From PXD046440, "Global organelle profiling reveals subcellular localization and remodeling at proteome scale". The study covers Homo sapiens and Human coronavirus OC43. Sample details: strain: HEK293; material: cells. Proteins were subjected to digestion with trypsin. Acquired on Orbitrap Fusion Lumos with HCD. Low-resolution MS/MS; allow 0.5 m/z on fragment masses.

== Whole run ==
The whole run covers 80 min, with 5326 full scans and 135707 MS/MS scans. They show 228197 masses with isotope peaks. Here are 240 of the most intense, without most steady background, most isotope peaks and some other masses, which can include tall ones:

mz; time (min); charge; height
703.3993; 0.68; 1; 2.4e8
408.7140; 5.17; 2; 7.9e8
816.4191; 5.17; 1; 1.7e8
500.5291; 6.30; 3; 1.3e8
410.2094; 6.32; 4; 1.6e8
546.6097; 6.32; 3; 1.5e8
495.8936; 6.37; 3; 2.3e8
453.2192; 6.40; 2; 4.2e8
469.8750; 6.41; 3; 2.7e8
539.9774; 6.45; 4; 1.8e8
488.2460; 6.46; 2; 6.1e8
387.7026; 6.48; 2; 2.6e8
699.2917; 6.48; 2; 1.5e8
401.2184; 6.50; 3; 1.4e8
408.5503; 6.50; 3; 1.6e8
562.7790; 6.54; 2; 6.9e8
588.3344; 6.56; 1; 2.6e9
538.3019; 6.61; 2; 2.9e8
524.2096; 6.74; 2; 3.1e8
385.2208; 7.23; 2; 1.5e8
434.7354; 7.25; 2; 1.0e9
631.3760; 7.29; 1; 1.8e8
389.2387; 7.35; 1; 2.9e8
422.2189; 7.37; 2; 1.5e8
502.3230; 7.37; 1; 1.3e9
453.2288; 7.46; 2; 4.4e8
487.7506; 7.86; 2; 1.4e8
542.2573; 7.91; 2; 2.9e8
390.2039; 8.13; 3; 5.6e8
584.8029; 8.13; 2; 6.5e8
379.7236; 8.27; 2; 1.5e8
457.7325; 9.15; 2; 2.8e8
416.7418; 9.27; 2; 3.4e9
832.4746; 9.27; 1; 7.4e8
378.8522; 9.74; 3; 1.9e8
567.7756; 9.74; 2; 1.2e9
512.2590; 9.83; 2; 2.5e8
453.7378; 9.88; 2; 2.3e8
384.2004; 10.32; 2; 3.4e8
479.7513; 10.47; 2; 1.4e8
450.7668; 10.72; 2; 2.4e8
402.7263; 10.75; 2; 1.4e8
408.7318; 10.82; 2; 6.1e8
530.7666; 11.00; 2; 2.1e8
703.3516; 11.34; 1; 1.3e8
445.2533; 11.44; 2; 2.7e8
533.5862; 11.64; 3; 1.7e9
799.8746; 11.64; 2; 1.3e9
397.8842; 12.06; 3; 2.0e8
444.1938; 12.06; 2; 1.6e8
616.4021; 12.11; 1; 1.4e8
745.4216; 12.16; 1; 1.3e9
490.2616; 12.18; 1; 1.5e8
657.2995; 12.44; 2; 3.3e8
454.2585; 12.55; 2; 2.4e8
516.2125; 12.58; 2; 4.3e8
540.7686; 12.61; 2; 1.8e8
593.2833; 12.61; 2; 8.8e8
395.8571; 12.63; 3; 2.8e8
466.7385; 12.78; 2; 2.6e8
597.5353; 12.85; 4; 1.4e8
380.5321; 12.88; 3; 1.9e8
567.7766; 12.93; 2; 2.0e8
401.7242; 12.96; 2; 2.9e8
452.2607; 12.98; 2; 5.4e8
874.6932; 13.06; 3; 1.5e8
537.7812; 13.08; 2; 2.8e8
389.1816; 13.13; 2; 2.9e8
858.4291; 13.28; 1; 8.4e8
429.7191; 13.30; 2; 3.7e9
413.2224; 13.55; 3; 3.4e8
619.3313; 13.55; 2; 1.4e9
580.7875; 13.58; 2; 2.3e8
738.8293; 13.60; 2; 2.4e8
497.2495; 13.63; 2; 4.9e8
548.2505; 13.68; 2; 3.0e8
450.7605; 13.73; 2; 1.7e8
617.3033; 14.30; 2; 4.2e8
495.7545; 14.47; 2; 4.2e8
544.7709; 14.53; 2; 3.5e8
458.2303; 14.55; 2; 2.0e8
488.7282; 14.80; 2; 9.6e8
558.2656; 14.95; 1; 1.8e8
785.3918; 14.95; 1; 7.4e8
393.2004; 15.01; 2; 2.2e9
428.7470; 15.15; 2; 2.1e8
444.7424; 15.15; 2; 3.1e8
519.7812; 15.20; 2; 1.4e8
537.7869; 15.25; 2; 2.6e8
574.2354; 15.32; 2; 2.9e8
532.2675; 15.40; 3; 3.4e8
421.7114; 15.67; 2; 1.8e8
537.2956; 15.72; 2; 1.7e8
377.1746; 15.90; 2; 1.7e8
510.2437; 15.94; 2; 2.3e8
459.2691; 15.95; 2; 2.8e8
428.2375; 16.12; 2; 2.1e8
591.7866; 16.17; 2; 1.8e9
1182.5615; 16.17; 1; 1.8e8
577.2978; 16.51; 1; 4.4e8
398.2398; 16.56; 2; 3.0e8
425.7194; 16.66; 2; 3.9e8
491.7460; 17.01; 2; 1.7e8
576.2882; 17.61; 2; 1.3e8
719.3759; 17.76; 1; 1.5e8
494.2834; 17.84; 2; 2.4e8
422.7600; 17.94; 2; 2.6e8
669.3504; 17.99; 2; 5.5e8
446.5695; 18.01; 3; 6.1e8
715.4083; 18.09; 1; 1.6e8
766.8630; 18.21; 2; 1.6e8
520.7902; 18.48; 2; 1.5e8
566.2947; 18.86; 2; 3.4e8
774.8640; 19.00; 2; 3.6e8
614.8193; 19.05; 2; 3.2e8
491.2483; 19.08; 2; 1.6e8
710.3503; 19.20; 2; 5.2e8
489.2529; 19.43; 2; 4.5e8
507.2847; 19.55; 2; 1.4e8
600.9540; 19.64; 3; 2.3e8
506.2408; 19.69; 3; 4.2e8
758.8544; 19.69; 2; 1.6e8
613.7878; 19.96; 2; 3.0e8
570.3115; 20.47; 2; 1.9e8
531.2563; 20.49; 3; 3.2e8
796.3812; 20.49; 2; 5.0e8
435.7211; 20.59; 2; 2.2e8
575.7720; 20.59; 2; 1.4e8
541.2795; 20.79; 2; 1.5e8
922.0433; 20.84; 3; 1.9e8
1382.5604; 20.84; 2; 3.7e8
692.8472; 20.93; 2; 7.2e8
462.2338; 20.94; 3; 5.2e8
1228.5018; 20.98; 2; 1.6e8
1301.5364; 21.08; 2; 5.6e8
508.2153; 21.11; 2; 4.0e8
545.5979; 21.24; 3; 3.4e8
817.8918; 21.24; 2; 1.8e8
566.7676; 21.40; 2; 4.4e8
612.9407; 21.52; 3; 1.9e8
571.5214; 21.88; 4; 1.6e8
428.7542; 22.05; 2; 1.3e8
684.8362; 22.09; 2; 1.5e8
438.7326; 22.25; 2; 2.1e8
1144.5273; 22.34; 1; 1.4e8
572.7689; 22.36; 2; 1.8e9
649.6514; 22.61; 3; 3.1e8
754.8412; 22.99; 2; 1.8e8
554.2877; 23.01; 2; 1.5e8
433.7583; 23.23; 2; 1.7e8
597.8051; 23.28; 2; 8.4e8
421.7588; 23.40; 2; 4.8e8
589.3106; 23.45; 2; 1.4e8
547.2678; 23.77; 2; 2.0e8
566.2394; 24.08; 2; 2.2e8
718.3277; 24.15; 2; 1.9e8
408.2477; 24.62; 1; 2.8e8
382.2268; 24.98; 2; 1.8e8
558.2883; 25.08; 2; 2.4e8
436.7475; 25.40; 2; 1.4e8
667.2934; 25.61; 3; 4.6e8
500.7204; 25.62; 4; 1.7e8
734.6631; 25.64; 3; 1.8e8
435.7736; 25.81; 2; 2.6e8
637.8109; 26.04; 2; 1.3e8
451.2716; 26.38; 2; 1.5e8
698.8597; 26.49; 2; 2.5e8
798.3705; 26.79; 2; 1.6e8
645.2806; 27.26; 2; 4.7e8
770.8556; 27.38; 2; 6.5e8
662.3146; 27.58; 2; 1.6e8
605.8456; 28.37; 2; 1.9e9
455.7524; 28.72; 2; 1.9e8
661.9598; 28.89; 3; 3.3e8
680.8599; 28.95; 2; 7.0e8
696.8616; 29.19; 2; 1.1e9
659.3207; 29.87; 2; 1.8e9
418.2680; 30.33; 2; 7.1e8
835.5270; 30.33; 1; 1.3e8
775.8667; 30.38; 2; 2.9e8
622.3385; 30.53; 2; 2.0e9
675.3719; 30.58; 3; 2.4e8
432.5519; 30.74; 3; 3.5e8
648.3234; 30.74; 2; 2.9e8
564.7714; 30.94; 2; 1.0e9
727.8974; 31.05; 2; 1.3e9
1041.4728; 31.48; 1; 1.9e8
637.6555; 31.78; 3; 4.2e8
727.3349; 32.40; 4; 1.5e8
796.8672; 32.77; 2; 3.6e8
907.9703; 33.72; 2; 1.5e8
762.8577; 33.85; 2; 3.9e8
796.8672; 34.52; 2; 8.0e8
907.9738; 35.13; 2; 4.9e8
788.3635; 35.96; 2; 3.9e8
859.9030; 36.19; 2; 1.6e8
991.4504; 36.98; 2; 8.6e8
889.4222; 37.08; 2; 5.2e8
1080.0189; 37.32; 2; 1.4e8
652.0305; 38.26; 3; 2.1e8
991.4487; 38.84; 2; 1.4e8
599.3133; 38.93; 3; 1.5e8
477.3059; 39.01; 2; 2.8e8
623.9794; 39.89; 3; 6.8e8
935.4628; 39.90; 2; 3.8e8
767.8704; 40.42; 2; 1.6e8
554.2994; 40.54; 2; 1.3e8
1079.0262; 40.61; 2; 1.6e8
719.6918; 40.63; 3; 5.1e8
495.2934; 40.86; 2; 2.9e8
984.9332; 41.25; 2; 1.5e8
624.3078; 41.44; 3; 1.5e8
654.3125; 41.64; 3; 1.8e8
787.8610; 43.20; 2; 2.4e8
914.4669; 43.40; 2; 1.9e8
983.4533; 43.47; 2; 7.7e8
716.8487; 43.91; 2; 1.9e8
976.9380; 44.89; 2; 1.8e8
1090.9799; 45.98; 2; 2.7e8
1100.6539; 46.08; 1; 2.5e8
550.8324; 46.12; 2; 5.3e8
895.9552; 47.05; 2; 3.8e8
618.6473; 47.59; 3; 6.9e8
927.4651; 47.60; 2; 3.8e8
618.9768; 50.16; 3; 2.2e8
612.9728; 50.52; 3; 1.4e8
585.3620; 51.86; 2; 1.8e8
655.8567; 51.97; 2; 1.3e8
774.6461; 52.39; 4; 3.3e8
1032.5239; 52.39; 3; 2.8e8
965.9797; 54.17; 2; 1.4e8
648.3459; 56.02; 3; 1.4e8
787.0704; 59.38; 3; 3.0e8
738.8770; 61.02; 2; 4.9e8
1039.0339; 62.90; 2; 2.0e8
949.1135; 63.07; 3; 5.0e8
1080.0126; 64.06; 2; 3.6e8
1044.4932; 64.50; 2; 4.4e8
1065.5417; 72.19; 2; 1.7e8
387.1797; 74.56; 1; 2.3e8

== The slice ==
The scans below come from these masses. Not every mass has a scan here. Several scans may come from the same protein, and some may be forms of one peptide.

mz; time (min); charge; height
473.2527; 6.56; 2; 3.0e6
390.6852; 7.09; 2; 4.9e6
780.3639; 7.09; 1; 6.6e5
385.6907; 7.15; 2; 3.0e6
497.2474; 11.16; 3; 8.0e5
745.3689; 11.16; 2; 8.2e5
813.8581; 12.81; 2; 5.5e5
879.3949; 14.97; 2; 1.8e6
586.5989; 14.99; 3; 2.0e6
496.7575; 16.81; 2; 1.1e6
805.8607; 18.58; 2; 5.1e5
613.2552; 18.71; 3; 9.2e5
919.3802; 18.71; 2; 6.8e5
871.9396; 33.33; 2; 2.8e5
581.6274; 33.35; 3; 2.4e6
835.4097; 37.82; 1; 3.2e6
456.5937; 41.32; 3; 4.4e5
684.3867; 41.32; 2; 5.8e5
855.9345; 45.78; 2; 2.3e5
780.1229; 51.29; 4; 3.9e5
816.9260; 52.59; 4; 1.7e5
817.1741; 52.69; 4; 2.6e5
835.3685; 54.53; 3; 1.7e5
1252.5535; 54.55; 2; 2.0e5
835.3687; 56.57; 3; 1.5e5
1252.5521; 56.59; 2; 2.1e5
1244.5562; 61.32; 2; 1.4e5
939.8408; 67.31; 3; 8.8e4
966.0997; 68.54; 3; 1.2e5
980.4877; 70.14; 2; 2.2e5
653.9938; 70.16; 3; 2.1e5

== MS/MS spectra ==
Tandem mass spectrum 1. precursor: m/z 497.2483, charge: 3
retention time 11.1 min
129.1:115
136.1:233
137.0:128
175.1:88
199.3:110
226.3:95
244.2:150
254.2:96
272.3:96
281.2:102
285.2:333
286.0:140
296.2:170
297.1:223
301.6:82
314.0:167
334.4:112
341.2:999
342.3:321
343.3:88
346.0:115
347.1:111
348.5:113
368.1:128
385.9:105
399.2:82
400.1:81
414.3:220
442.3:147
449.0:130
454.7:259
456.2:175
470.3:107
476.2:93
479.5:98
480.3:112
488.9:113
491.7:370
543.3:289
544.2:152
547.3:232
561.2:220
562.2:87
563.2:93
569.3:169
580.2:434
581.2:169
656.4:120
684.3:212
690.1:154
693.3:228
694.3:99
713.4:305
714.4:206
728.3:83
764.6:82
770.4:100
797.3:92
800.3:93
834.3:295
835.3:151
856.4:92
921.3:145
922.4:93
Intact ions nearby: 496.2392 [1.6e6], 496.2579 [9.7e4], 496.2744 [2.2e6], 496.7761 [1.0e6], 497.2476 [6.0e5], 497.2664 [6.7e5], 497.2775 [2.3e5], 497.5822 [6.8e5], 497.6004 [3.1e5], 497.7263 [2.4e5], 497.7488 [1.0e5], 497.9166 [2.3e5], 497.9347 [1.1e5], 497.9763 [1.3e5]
Interpreted peaks: 244.2 (y2); 341.2 (y3); 442.3 (y4); 543.3 (y5); 656.4 (y6); 713.4 (y7); 800.3 (y8); 285.2 (b2); 414.3 (b3); 561.2 (b4); 281.2 (b4^2); 690.1 (b5); 834.3 (b7); 129.1 (a1 or y1-H2O); 562.2 (b4 M+1); 835.3 (b7 M+1)
Candidate peptides:
#1 RQEM(+15.99)ESGITTPPK | very high, 99%
Protein: Neurofibromin (NF1, P21359)

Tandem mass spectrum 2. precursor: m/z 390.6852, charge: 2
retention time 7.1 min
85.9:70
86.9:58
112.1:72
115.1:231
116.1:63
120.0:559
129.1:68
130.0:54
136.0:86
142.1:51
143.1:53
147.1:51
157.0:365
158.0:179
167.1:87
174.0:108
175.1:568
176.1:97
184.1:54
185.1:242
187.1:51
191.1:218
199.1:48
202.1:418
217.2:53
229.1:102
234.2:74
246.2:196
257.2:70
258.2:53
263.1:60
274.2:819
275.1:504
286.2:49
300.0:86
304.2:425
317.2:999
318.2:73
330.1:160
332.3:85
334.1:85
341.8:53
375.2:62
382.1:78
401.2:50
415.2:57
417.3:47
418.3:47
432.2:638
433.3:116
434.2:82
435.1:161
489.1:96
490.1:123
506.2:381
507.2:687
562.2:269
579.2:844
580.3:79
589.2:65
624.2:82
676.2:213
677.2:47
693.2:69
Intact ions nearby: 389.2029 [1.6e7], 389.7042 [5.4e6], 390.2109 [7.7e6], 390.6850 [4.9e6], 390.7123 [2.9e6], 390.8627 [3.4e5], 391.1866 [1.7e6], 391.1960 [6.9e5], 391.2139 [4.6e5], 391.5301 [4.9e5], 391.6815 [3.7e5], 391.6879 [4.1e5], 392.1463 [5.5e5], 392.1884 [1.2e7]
Interpreted peaks: 175.1 (y1); 246.2 (y2); 317.2 (y3); 432.2 (y4); 579.2 (y5); 202.1 (b2); 229.1 (y2-NH3); 415.2 (y4-NH3); 184.1 (b2-H2O); 185.1 (b2-NH3); 332.3 (b3-NH3); 589.2 (b6-NH3); 174.0 (a2); 120.0 (imm(F)); 433.3 (y4 M+1); 580.3 (y5 M+1)
Candidate peptides:
#1 SNFDAAR | very high, 99%
Protein: Neurofibromin (NF1, P21359)

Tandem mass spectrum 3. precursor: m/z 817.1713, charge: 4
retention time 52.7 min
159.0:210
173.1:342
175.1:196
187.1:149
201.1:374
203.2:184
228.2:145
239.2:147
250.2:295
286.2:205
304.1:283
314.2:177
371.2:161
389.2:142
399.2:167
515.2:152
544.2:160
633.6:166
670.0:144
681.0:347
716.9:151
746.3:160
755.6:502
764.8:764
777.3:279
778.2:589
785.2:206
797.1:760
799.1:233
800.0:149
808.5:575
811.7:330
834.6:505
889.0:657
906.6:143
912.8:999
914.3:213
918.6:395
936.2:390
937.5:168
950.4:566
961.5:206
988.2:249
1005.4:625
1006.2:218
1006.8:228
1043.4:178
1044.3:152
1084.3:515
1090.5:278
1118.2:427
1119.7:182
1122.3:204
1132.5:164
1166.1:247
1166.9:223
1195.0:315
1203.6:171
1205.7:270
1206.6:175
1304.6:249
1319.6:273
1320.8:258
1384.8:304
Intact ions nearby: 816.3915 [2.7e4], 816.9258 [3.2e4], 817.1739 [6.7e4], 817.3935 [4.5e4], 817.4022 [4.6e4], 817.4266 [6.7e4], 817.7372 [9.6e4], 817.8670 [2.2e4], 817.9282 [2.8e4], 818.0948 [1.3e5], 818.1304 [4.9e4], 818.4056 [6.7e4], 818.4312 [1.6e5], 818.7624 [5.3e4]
Interpreted peaks: 681.0 (y12^2); 936.2 (y17^2); 1166.1 (y21^2); 1195.0 (y22^2); 797.1 (y22^3); 834.6 (y23^3); 889.0 (y24^3); 912.8 (y25^3); 950.4 (y26^3); 988.2 (y27^3); 203.2 (b2); 304.1 (b3); 777.3 (b21^3); 286.2 (b3-H2O); 399.2 (b4-H2O); 746.3 (b7-H2O); 175.1 (a2); 389.2 (a4); 906.6 (a9 or y25-H2O^3); 159.0 (imm(W))
Candidate peptides:
#1 MATLLAYLGPPEHKPVADTHWSSLNLTSSK picked at isotope +1 | very low, 35%
#2 MATLLAYLGPPEHKPVADTHWSSLN(+0.98)LTSSK | very low, 15%
The extra dalton could be deamidation or an isotope peak.
Protein: Neurofibromin (NF1, P21359), if the peptide is right

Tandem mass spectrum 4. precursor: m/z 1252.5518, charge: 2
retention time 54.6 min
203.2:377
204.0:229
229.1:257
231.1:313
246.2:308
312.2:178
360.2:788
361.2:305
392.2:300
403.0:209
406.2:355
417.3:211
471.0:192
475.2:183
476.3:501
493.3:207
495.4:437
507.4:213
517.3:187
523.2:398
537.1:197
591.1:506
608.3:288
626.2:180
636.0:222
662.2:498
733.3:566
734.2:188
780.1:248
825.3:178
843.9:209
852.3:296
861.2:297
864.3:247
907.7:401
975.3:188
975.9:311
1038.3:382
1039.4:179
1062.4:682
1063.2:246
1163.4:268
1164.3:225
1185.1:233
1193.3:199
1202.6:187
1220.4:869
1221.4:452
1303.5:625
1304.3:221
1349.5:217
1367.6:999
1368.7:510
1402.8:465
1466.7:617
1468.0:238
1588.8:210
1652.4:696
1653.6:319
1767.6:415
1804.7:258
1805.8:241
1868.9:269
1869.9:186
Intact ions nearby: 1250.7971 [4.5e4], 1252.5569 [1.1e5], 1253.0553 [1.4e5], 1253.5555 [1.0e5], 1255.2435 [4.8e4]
Interpreted peaks: 246.2 (y2); 476.3 (y4); 591.1 (y5); 662.2 (y6); 733.3 (y7); 861.2 (y8); 975.3 (y9); 1062.4 (y10); 1163.4 (y11); 1220.4 (y12); 1367.6 (y13); 1466.7 (y14); 1652.4 (y15); 1767.6 (y16); 1868.9 (y17); 231.1 (b2); 360.2 (b3); 523.2 (b4); 636.0 (b5); 852.3 (b7); 1038.3 (b8); 229.1 (y2-NH3); 1202.6 (y12-H2O); 1349.5 (y13-H2O); 203.2 (a2); 608.3 (a5); 734.2 (y7 M+1); 1039.4 (b8 M+1); 1063.2 (y10 M+1); 1164.3 (y11 M+1); 1221.4 (y12 M+1); 1368.7 (y13 M+1); 1653.6 (y15 M+1); 1869.9 (y17 M+1)
Candidate peptides:
#1 MVEYLTDWVM(+15.99)GTSNQAADDDVK | very high, 99%
Protein: Neurofibromin (NF1, P21359)

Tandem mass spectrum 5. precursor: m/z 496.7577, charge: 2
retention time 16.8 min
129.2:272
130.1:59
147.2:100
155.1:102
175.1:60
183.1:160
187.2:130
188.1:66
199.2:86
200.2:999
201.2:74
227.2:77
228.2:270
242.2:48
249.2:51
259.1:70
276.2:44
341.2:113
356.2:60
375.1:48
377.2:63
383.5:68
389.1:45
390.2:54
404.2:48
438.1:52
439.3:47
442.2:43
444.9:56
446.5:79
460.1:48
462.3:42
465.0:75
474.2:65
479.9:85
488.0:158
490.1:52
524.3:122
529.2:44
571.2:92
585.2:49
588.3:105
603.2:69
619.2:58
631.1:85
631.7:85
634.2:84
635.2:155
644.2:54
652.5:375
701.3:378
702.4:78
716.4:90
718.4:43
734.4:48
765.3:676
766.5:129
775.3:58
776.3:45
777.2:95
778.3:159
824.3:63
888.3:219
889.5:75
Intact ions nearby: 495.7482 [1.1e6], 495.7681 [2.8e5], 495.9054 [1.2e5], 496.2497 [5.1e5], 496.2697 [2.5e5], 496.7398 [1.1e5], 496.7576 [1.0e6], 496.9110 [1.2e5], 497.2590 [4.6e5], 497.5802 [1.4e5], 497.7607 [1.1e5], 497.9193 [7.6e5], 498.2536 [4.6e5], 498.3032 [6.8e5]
Interpreted peaks: 147.2 (y1); 276.2 (y2); 377.2 (y3); 524.3 (y4); 652.5 (y5); 765.3 (y6); 228.2 (b2); 341.2 (b3); 129.2 (y1-H2O); 259.1 (y2-NH3); 635.2 (y5-NH3); 200.2 (a2); 488.0 (precursor-H2O^2); 766.5 (y6 M+1)
Candidate peptides:
#1 NLLQM(+15.99)TEK | very high, 99%
Protein: Neurofibromin (NF1, P21359)

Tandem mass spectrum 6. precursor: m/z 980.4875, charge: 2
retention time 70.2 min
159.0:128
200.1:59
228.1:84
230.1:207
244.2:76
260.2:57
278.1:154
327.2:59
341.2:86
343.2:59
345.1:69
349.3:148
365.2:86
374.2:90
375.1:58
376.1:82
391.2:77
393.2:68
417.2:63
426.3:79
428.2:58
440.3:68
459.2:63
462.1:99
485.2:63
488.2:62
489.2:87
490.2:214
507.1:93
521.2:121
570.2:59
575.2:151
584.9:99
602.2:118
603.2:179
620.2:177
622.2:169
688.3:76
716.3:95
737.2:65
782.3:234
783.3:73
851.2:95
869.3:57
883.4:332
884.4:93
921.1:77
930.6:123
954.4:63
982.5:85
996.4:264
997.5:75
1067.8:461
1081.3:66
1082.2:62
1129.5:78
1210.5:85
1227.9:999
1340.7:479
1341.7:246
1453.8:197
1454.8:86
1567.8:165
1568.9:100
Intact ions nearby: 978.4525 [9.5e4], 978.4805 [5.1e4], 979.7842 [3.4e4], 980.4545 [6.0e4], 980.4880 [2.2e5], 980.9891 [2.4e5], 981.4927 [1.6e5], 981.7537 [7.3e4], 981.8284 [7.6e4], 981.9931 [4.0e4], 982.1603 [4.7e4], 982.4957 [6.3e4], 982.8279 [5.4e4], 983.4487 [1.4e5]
Interpreted peaks: 260.2 (y2); 374.2 (y3); 521.2 (y4); 622.2 (y5); 782.3 (y6); 883.4 (y7); 996.4 (y8); 1067.8 (y9); 1227.9 (y10); 1340.7 (y11); 1453.8 (y12); 1567.8 (y13); 159.0 (b2); 230.1 (b3); 393.2 (b4); 507.1 (b5); 620.2 (b6); 1210.5 (y10-NH3); 489.2 (b5-H2O); 490.2 (b5-NH3); 602.2 (b6-H2O); 603.2 (b6-NH3); 716.3 (b7-NH3); 365.2 (a4); 783.3 (y6 M+1); 884.4 (y7 M+1); 997.5 (y8 M+1); 1341.7 (y11 M+1); 1454.8 (y12 M+1); 1568.9 (y13 M+1)
Candidate peptides:
#1 SAAYNLLC(+57.02)ALTC(+57.02)TFNLK | very high, 99%
Protein: Neurofibromin (NF1, P21359)

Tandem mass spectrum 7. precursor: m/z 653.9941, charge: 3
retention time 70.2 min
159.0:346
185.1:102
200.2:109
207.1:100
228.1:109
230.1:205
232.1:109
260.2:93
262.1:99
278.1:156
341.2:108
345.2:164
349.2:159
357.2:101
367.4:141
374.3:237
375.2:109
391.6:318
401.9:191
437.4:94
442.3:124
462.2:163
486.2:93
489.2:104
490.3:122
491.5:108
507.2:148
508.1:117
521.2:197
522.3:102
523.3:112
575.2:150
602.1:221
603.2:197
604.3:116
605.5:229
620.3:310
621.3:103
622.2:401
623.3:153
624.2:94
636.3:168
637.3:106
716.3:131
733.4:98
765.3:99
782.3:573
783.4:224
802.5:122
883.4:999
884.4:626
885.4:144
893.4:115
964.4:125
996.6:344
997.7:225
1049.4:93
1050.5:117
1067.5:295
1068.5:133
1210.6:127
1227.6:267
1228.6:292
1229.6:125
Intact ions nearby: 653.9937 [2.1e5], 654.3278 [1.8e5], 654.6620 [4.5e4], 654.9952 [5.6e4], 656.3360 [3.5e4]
The same neutral mass as scan 6, at another charge and at about the same time. The peaks in common include that scan's y3, y4, y5, y6, y7, y8, y9 and y10.
Interpreted peaks: 260.2 (y2); 374.3 (y3); 521.2 (y4); 622.2 (y5); 782.3 (y6); 391.6 (y6^2); 883.4 (y7); 442.3 (y7^2); 996.6 (y8); 1067.5 (y9); 1227.6 (y10); 159.0 (b2); 230.1 (b3); 507.2 (b5); 620.3 (b6); 733.4 (b7); 893.4 (b8); 964.4 (b9); 357.2 (y3-NH3); 765.3 (y6-NH3); 1050.5 (y9-NH3); 716.3 (b7-NH3); 621.3 (b6 M+1); 623.3 (y5 M+1); 783.4 (y6 M+1); 884.4 (y7 M+1); 997.7 (y8 M+1); 1068.5 (y9 M+1)
Candidate peptides:
#1 SAAYNLLC(+57.02)ALTC(+57.02)TFNLK | very high, 99%
Protein: Neurofibromin (NF1, P21359)

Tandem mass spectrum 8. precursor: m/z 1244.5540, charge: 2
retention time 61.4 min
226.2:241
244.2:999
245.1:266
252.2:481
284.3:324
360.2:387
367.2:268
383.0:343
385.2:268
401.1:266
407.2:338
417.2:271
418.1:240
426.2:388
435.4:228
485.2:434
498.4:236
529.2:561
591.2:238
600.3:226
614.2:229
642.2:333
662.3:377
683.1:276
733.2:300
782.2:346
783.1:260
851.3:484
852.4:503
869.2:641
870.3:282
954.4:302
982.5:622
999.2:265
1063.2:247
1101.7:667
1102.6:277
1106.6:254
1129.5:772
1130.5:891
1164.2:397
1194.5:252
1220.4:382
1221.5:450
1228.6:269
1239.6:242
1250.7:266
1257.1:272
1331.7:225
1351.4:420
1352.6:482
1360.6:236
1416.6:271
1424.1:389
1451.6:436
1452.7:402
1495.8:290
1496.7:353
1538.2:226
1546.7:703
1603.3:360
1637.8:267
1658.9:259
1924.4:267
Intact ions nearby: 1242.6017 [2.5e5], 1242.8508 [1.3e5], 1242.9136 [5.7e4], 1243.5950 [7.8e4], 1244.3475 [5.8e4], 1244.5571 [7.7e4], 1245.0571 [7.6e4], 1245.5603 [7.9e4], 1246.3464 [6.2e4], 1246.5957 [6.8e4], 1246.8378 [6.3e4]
Against scan 4, the neutral mass is about 16.00 Da lighter. Recurring here: that scan's b3, b7, y5, y6, y7 and y12. Shifted by that mass: that scan's y13 to 1351.4.
Interpreted peaks: 591.2 (y5); 662.3 (y6); 733.2 (y7); 1220.4 (y12); 1351.4 (y13); 1129.5 (y20^2); 360.2 (b3); 852.4 (b7); 1250.7 (b10-H2O)
Candidate peptides:
#1 MVEYLTDWVMGTSNQAADDDVK | high, 90%
Protein: Neurofibromin (NF1, P21359)

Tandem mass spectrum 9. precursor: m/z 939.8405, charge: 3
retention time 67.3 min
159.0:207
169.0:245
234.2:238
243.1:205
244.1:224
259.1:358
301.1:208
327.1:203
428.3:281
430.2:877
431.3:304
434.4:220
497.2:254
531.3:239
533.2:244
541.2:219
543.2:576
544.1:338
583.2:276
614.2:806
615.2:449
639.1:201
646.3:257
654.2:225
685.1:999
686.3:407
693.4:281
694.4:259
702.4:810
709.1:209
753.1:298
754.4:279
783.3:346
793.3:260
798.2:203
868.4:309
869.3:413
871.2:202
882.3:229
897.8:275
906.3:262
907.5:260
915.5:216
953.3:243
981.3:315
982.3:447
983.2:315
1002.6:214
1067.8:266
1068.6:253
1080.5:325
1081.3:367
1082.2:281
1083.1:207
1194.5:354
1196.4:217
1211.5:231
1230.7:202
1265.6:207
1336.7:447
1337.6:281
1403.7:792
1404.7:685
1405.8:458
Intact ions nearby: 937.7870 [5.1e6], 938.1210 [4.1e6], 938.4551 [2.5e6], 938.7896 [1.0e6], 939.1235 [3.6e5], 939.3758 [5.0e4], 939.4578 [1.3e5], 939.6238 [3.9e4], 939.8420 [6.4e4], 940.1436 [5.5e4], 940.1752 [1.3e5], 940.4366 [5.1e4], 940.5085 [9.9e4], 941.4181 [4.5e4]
Interpreted peaks: 234.2 (y2); 434.4 (y4); 533.2 (y5); 646.3 (y6); 793.3 (y7); 1403.7 (y13); 702.4 (y13^2); 243.1 (b2); 428.3 (b4); 541.2 (b5); 1336.7 (b25^2); 693.4 (y13-H2O^2); 654.2 (b6 or y12^2); 783.3 (b7 or b15-H2O^2); 906.3 (b17^2 or y8); 1404.7 (y13 M+1)
Candidate peptides:
#1 IEGQLLETSGLC(+57.02)IPANNTLFIVSISK | high, 90%
Protein: Neurofibromin (NF1, P21359)

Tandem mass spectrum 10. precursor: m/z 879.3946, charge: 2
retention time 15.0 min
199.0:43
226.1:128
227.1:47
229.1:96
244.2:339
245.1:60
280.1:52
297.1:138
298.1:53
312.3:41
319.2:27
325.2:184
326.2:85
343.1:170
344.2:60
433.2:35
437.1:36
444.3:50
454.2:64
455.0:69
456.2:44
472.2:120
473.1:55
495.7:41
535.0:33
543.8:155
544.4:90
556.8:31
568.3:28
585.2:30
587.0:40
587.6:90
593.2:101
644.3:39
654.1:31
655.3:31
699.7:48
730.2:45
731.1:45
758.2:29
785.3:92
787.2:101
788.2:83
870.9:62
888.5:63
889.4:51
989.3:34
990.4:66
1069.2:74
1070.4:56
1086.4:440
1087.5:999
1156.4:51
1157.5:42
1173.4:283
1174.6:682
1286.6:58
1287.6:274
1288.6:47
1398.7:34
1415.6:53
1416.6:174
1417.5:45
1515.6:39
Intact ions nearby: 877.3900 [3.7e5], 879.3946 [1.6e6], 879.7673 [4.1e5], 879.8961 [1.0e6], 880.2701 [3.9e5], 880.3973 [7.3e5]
Interpreted peaks: 319.2 (y3); 433.2 (y4); 593.2 (y5); 730.2 (y6); 787.2 (y7); 989.3 (y9); 1086.4 (y10); 543.8 (y10^2); 1173.4 (y11); 587.6 (y11^2); 1286.6 (y12); 1415.6 (y13); 244.2 (b2); 343.1 (b3); 472.2 (b4); 585.2 (b5); 1156.4 (y11-NH3); 226.1 (b2-H2O); 325.2 (b3-H2O); 454.2 (b4-H2O); 455.0 (b4-NH3); 568.3 (b5-NH3); 655.3 (b6-NH3); 644.3 (a6); 1157.5 (y11-NH3 M+1)
Candidate peptides:
#1 ENVELSPTTGHC(+57.02)NSGR | very high, 99%
Protein: Neurofibromin (NF1, P21359)

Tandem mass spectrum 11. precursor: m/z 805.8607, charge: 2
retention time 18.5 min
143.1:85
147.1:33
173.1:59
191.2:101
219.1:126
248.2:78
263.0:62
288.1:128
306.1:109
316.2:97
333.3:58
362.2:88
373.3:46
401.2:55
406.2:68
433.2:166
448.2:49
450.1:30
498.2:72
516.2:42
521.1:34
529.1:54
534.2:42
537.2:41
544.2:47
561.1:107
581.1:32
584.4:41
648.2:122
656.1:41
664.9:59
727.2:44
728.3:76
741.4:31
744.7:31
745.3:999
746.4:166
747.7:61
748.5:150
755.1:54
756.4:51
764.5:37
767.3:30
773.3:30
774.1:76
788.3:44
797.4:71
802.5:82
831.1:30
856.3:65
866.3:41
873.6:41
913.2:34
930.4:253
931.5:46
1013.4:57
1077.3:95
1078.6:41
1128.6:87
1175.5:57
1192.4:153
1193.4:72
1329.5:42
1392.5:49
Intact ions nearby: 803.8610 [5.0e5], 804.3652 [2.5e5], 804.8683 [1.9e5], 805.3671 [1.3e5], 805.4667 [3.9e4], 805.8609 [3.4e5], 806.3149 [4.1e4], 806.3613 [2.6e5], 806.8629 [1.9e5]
Interpreted peaks: 147.1 (y1); 248.2 (y2); 362.2 (y3); 433.2 (y4); 561.1 (y5); 648.2 (y6); 745.3 (y7); 373.3 (y7^2); 873.6 (y8); 930.4 (y9); 1077.3 (y10); 1192.4 (y11); 1392.5 (y13); 219.1 (b2); 306.1 (b3); 534.2 (b5); 866.3 (b8); 544.2 (y5-NH3); 727.2 (y7-H2O); 728.3 (y7-NH3); 856.3 (y8-NH3); 1175.5 (y11-NH3); 288.1 (b3-H2O); 401.2 (b4-H2O); 516.2 (b5-H2O); 191.2 (a2); 746.4 (y7 M+1); 931.5 (y9 M+1); 1193.4 (y11 M+1)
Candidate peptides:
#1 SMSLDM(+15.99)GQPSQANTK | very high, 99%
Protein: Neurofibromin (NF1, P21359)

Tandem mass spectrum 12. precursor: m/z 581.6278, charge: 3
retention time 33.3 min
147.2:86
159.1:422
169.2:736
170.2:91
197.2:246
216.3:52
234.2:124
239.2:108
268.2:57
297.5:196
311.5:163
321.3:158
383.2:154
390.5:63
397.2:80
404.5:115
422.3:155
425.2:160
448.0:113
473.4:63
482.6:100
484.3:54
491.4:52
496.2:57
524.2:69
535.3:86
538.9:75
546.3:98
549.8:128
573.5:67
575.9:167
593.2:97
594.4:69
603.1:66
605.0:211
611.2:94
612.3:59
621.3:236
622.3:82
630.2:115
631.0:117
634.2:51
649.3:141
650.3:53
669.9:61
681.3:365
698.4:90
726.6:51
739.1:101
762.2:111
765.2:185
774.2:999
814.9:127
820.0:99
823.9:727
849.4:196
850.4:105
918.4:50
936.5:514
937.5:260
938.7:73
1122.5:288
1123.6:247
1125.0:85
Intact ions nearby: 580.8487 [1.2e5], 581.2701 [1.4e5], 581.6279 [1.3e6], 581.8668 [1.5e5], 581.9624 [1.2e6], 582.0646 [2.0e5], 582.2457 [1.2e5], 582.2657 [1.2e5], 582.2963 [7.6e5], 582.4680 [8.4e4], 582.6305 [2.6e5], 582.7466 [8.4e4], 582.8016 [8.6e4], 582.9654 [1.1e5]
Interpreted peaks: 147.2 (y1); 234.2 (y2); 321.3 (y3); 422.3 (y4); 535.3 (y5); 649.3 (y6); 849.4 (y8); 425.2 (y8^2); 936.5 (y9); 1122.5 (y10); 630.2 (y11^2); 681.3 (y12^2); 774.2 (y14^2); 823.9 (y15^2); 197.2 (b2); 268.2 (b3); 383.2 (b4); 484.3 (b5); 621.3 (b6); 448.0 (b8^2); 491.4 (b9^2); 605.0 (b11^2); 216.3 (y2-H2O); 918.4 (y9-H2O); 538.9 (b10-H2O^2); 169.2 (a2); 575.9 (precursor-H2O^3); 159.1 (imm(W)); 622.3 (b6 M+1); 650.3 (y6 M+1); 850.4 (y8 M+1); 937.5 (y9 M+1); 1123.6 (y10 M+1)
Candidate peptides:
#1 PVADTHWSSLNLTSSK | very high, 99%
Protein: Neurofibromin (NF1, P21359)

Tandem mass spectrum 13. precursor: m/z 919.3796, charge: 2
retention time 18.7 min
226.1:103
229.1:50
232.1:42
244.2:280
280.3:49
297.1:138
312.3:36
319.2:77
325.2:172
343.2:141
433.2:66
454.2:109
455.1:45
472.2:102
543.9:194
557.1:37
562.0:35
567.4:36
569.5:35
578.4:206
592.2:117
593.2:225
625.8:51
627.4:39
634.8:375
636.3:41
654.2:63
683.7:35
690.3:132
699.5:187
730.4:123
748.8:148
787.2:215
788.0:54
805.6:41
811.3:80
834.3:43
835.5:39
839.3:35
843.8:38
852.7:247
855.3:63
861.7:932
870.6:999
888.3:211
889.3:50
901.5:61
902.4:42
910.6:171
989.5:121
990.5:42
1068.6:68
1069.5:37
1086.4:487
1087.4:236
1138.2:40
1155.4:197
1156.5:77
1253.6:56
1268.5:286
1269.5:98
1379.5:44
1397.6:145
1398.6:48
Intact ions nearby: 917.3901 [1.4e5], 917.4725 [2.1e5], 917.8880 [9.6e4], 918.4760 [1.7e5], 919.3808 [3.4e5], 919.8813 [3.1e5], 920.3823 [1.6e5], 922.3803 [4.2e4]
Against scan 10, the neutral mass is about 79.97 Da heavier. The peaks in common include scan 10's y3, y4, y5, y6, y7, y9, y10 and y10^2. Shifted by that mass, divided by the ion's charge: scan 10's y11 to 1253.6, y11^2 to 627.4.
Interpreted peaks: 232.1 (y2); 319.2 (y3); 433.2 (y4); 593.2 (y5); 730.4 (y6); 787.2 (y7); 888.3 (y8); 989.5 (y9); 1086.4 (y10); 543.9 (y10^2); 1253.6 (y11); 627.4 (y11^2); 683.7 (y12^2); 244.2 (b2); 343.2 (b3); 472.2 (b4); 1068.6 (y10-H2O); 1155.4 (y11-H3PO4); 578.4 (y11-H3PO4^2); 1268.5 (y12-H3PO4); 634.8 (y12-H3PO4^2); 1397.6 (y13-H3PO4); 699.5 (y13-H3PO4^2); 226.1 (b2-H2O); 325.2 (b3-H2O); 454.2 (b4-H2O); 567.4 (b5-H2O); 748.8 (y13^2 or y14-H3PO4^2); 870.6 (precursor-H3PO4^2); 910.6 (precursor-H2O^2); 788.0 (y7 M+1); 889.3 (y8 M+1); 990.5 (y9 M+1); 1087.4 (y10 M+1); 1156.5 (y11-H3PO4 M+1); 1269.5 (y12-H3PO4 M+1); 1398.6 (y13-H3PO4 M+1)
Candidate peptides:
#1 ENVELS(+79.97)PTTGHC(+57.02)NSGR | very high, 99%
Protein: Neurofibromin (NF1, P21359)

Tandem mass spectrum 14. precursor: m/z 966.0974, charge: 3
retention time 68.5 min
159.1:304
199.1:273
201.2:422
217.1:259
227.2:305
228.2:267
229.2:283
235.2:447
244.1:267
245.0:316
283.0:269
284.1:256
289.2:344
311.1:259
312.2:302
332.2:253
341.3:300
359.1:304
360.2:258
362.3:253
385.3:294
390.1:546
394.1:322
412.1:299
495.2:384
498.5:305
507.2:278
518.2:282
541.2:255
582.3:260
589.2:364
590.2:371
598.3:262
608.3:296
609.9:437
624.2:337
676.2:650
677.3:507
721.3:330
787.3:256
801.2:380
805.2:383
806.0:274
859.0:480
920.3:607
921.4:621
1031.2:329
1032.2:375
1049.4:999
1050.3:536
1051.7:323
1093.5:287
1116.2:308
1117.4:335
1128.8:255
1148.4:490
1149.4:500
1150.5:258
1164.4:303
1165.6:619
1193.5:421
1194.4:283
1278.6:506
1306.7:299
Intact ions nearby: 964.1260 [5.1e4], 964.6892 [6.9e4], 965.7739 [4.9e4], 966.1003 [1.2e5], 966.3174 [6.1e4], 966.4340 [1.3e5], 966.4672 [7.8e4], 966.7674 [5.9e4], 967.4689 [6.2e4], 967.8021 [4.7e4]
Interpreted peaks: 289.2 (y3); 390.1 (y4); 518.2 (y5); 589.2 (y6); 676.2 (y7); 805.2 (y8); 920.3 (y9); 1049.4 (y10); 1148.4 (y11); 311.1 (b2); 412.1 (b3); 787.3 (y8-H2O); 507.2 (b4-H2O); 283.0 (a2); 1050.3 (y10 M+1)
Candidate peptides:
#1 YFTLFMNLLNDC(+57.02)SEVEDESAQTGGR | high, 90%
Protein: Neurofibromin (NF1, P21359)

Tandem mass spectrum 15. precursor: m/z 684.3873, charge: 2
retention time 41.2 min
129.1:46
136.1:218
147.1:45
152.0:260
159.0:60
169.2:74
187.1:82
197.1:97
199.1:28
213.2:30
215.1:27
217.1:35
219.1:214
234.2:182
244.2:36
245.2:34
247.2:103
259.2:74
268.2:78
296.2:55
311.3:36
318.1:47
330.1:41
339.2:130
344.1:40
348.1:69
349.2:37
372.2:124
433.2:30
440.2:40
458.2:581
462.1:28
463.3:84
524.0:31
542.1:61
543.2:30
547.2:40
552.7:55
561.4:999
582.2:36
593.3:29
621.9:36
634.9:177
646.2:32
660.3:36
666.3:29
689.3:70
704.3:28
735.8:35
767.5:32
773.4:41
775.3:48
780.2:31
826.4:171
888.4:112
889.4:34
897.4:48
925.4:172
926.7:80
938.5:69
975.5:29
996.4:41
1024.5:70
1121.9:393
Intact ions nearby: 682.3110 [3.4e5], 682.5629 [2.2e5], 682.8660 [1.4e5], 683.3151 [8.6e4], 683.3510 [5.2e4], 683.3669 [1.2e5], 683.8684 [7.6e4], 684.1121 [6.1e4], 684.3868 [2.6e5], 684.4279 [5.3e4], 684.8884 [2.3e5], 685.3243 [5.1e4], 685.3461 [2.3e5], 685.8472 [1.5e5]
Interpreted peaks: 147.1 (y1); 234.2 (y2); 462.1 (y4); 689.3 (y6); 826.4 (y7); 925.4 (y8); 463.3 (y8^2); 1024.5 (y9); 1121.9 (y10); 561.4 (y10^2); 634.9 (y11^2); 247.2 (b2); 344.1 (b3); 129.1 (y1-H2O); 217.1 (y2-NH3); 775.3 (b7-H2O); 888.4 (b8-H2O); 219.1 (a2)
Candidate peptides:
#1 VFPVVHNLLDSK | very high, 99%
Protein: Neurofibromin (NF1, P21359)

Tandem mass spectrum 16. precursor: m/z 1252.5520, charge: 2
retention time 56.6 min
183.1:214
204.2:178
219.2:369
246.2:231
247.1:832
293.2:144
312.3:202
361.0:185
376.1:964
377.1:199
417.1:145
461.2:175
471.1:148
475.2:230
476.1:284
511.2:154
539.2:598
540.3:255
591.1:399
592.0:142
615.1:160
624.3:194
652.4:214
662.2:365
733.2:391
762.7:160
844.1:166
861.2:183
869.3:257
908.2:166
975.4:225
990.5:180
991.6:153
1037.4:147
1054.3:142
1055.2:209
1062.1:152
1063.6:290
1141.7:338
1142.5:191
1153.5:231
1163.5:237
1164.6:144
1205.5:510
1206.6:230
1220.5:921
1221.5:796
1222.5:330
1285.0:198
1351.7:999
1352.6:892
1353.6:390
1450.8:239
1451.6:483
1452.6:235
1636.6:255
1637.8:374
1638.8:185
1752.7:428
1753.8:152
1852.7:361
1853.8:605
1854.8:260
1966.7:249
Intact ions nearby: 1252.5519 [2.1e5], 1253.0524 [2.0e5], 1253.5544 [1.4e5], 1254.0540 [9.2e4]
Same precursor as scan 4, but 2 min later. A modification may sit on another residue here, which would move the fragments between the two sites. Recurring here: scan 4's y5, y6, y7, y8, y9, y10, y11 and y12.
Interpreted peaks: 246.2 (y2); 361.0 (y3); 476.1 (y4); 591.1 (y5); 662.2 (y6); 733.2 (y7); 861.2 (y8); 975.4 (y9); 1062.1 (y10); 1163.5 (y11); 1220.5 (y12); 1351.7 (y13); 1636.6 (y15); 1852.7 (y17); 247.1 (b2); 376.1 (b3); 539.2 (b4); 652.4 (b5); 1054.3 (b8); 1153.5 (b9); 844.1 (y8-NH3); 219.2 (a2); 511.2 (a4); 624.3 (a5); 377.1 (b3 M+1); 540.3 (b4 M+1); 592.0 (y5 M+1); 1164.6 (y11 M+1); 1221.5 (y12 M+1); 1352.6 (y13 M+1)
Candidate peptides:
#1 M(+15.99)VEYLTDWVMGTSNQAADDDVK | very high, 99%
Protein: Neurofibromin (NF1, P21359)

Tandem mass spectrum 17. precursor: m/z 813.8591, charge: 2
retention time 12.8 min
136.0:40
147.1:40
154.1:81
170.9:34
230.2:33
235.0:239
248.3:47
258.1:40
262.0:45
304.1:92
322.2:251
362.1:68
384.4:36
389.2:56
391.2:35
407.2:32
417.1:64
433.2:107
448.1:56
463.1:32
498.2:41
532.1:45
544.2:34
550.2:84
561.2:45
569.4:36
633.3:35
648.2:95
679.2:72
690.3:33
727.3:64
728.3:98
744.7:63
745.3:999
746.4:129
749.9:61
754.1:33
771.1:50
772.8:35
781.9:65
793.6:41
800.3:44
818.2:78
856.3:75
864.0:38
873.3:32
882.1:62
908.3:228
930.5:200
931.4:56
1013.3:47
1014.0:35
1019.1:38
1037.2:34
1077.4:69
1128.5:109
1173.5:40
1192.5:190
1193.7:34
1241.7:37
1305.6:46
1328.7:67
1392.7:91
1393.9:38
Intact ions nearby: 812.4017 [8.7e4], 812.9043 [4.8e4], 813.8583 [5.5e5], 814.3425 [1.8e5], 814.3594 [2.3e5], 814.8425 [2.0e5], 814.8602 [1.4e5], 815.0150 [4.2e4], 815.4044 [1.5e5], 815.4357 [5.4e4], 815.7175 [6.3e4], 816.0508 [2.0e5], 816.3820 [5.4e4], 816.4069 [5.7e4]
Compared with scan 11, the neutral mass is about 16.00 Da heavier. The peaks in common include that scan's y4, y5, y6, y7, y9, y10, y11 and y13. Moved by the same mass: scan 11's b2 to 235.0, b3 to 322.2, b5 to 550.2.
Interpreted peaks: 147.1 (y1); 248.3 (y2); 362.1 (y3); 433.2 (y4); 561.2 (y5); 648.2 (y6); 745.3 (y7); 930.5 (y9); 1077.4 (y10); 1192.5 (y11); 1305.6 (y12); 1392.7 (y13); 235.0 (b2); 322.2 (b3); 550.2 (b5); 230.2 (y2-H2O); 544.2 (y5-NH3); 727.3 (y7-H2O); 728.3 (y7-NH3); 856.3 (y8-NH3); 304.1 (b3-H2O); 417.1 (b4-H2O); 679.2 (b6-H2O); 407.2 (a4); 746.4 (y7 M+1); 931.4 (y9 M+1); 1193.7 (y11 M+1); 1393.9 (y13 M+1)
Candidate peptides:
#1 SM(+15.99)SLDM(+15.99)GQPSQANTK | very high, 99%
Protein: Neurofibromin (NF1, P21359)

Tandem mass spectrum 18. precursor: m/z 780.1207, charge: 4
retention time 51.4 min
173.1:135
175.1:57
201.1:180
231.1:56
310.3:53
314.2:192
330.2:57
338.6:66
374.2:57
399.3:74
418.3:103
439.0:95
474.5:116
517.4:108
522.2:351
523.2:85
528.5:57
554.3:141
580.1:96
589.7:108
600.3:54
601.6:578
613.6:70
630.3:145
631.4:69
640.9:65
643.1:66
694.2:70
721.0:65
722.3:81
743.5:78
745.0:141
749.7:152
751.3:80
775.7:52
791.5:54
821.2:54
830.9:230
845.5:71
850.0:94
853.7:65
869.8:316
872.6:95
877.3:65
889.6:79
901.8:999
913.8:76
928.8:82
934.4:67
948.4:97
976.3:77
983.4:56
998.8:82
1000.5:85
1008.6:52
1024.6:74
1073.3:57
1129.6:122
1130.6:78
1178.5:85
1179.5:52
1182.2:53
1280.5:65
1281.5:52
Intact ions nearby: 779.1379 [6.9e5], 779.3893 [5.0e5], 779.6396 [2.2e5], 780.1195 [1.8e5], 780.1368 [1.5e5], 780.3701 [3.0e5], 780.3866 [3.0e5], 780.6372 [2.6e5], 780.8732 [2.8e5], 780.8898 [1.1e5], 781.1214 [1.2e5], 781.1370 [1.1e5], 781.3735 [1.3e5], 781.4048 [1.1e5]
Interpreted peaks: 175.1 (y1); 522.2 (y4); 694.2 (y6); 1178.5 (y10); 589.7 (y10^2); 901.8 (y15^2); 601.6 (y15^3); 201.1 (b2); 314.2 (b3); 643.1 (b6); 998.8 (y17-H2O^2); 173.1 (a2); 399.3 (a4); 775.7 (precursor-H2O^4); 523.2 (y4 M+1); 1179.5 (y10 M+1)
Candidate peptides:
#1 SLLLTDISMENVPM(+15.99)DTYPIHHGDPSYR | high, 85%
Protein: Neurofibromin (NF1, P21359)

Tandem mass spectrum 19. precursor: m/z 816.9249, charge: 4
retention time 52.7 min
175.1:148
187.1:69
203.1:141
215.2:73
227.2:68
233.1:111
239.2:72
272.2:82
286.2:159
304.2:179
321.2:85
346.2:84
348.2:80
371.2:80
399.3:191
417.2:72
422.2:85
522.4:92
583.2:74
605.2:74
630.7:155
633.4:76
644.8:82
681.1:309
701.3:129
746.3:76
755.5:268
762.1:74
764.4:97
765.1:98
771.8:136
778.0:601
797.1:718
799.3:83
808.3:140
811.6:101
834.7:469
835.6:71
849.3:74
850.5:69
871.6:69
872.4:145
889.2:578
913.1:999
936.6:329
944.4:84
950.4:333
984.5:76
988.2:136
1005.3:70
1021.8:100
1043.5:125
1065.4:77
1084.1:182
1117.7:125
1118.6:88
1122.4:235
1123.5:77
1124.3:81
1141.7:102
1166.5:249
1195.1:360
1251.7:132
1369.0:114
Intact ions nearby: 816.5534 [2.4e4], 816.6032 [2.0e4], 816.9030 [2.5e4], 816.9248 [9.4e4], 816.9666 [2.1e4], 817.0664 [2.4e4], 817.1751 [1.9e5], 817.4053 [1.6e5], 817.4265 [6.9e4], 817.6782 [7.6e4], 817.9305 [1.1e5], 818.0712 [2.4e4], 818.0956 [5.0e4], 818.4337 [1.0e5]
Against scan 12, this peptide measures about 1521.81 Da heavier. Shared peaks include scan 12's y3, y4, y9, y10 and y12^2.
Interpreted peaks: 321.2 (y3); 422.2 (y4); 936.6 (y9); 1122.4 (y10); 681.1 (y12^2); 872.4 (y16^2); 1117.7 (y20^2); 1166.5 (y21^2); 778.0 (y21^3); 1195.1 (y22^2); 797.1 (y22^3); 834.7 (y23^3); 889.2 (y24^3); 950.4 (y26^3); 988.2 (y27^3); 1021.8 (y28^3); 203.1 (b2); 417.2 (b4); 764.4 (b7); 762.1 (b14^2); 286.2 (b3-H2O); 399.3 (b4-H2O); 746.3 (b7-H2O); 175.1 (a2); 304.2 (b3 or y3-NH3); 1123.5 (y10 M+1)
Candidate peptides:
#1 MATLLAYLGPPEHKPVADTHWSSLNLTSSK | very high, 99%
Protein: Neurofibromin (NF1, P21359)

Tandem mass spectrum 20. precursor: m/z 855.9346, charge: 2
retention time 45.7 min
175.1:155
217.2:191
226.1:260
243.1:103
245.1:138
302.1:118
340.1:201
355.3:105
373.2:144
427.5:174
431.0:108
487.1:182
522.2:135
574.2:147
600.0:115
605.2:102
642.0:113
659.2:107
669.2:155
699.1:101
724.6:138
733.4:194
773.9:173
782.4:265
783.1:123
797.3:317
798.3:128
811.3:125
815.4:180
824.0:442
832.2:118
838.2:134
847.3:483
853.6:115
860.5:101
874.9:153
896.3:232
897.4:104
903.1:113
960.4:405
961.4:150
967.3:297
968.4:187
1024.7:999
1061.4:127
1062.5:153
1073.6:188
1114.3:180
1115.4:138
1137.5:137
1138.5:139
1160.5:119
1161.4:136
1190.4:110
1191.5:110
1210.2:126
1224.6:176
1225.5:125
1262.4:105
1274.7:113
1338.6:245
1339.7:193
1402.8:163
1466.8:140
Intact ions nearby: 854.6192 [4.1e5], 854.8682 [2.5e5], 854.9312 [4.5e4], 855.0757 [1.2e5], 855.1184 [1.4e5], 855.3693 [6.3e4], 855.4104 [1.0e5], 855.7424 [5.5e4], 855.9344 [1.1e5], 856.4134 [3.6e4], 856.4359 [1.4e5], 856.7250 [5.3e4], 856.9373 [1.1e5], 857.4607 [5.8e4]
Interpreted peaks: 175.1 (y1); 797.3 (y7); 967.3 (y9); 1024.7 (y10); 1137.5 (y11); 1224.6 (y12); 1338.6 (y13); 1466.8 (y14); 782.4 (y15^2); 245.1 (b2); 373.2 (b3); 487.1 (b4); 574.2 (b5); 815.4 (b8); 669.2 (b6-H2O); 217.2 (a2); 896.3 (y8 or b9-H2O); 847.3 (precursor-H2O^2); 968.4 (y9 M+1); 1225.5 (y12 M+1); 1339.7 (y13 M+1)
Candidate peptides:
#1 FPQNSIGAVGSAM(+15.99)FLR | very high, 99%
Protein: Neurofibromin (NF1, P21359)

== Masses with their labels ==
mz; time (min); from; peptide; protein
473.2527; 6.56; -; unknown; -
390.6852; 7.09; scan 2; SNFDAAR; NF1
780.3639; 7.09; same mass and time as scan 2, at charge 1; SNFDAAR; NF1
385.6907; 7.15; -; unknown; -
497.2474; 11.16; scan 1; RQEM(+15.99)ESGITTPPK; NF1
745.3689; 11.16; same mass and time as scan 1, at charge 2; RQEM(+15.99)ESGITTPPK; NF1
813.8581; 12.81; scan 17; SM(+15.99)SLDM(+15.99)GQPSQANTK; NF1
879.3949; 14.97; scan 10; ENVELSPTTGHC(+57.02)NSGR; NF1
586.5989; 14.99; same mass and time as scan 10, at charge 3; ENVELSPTTGHC(+57.02)NSGR; NF1
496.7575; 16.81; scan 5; NLLQM(+15.99)TEK; NF1
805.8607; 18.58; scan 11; SMSLDM(+15.99)GQPSQANTK; NF1
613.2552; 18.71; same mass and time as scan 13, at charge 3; ENVELS(+79.97)PTTGHC(+57.02)NSGR; NF1
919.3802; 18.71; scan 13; ENVELS(+79.97)PTTGHC(+57.02)NSGR; NF1
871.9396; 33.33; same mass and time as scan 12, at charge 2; PVADTHWSSLNLTSSK; NF1
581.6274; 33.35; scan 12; PVADTHWSSLNLTSSK; NF1
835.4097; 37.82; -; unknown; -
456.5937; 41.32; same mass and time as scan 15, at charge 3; VFPVVHNLLDSK; NF1
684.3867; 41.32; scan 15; VFPVVHNLLDSK; NF1
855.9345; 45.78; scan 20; FPQNSIGAVGSAM(+15.99)FLR; NF1
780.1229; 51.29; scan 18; SLLLTDISMENVPM(+15.99)DTYPIHHGDPSYR; NF1
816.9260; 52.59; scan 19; MATLLAYLGPPEHKPVADTHWSSLNLTSSK; NF1
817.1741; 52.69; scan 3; MATLLAYLGPPEHKPVADTHWSSLNLTSSK picked at isotope +1 (only a guess); NF1, if the peptide is right
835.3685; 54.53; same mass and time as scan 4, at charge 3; MVEYLTDWVM(+15.99)GTSNQAADDDVK; NF1
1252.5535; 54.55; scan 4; MVEYLTDWVM(+15.99)GTSNQAADDDVK; NF1
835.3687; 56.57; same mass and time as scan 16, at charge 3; M(+15.99)VEYLTDWVMGTSNQAADDDVK; NF1
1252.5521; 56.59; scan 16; M(+15.99)VEYLTDWVMGTSNQAADDDVK; NF1
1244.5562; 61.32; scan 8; MVEYLTDWVMGTSNQAADDDVK; NF1
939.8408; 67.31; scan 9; IEGQLLETSGLC(+57.02)IPANNTLFIVSISK; NF1
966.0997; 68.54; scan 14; YFTLFMNLLNDC(+57.02)SEVEDESAQTGGR; NF1
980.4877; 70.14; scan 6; SAAYNLLC(+57.02)ALTC(+57.02)TFNLK; NF1
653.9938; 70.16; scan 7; SAAYNLLC(+57.02)ALTC(+57.02)TFNLK; NF1

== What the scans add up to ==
- Scans 1, 2, 4, 5, 6, 7, 8, 9, 10, 11, 12, 13, 14, 15, 16, 17, 18, 19 and 20: 14 peptides of Neurofibromin (NF1, P21359). These scans cover residues 1041-1062, 1106-1130, 1338-1345, 1397-1412, 1470-1476, 1539-1568, 1871-1913, 2460-2486, 2521-2535, 2556-2568, 2653-2664 and 2797-2812 of its 2839 residues. Scan 3 may belong here too.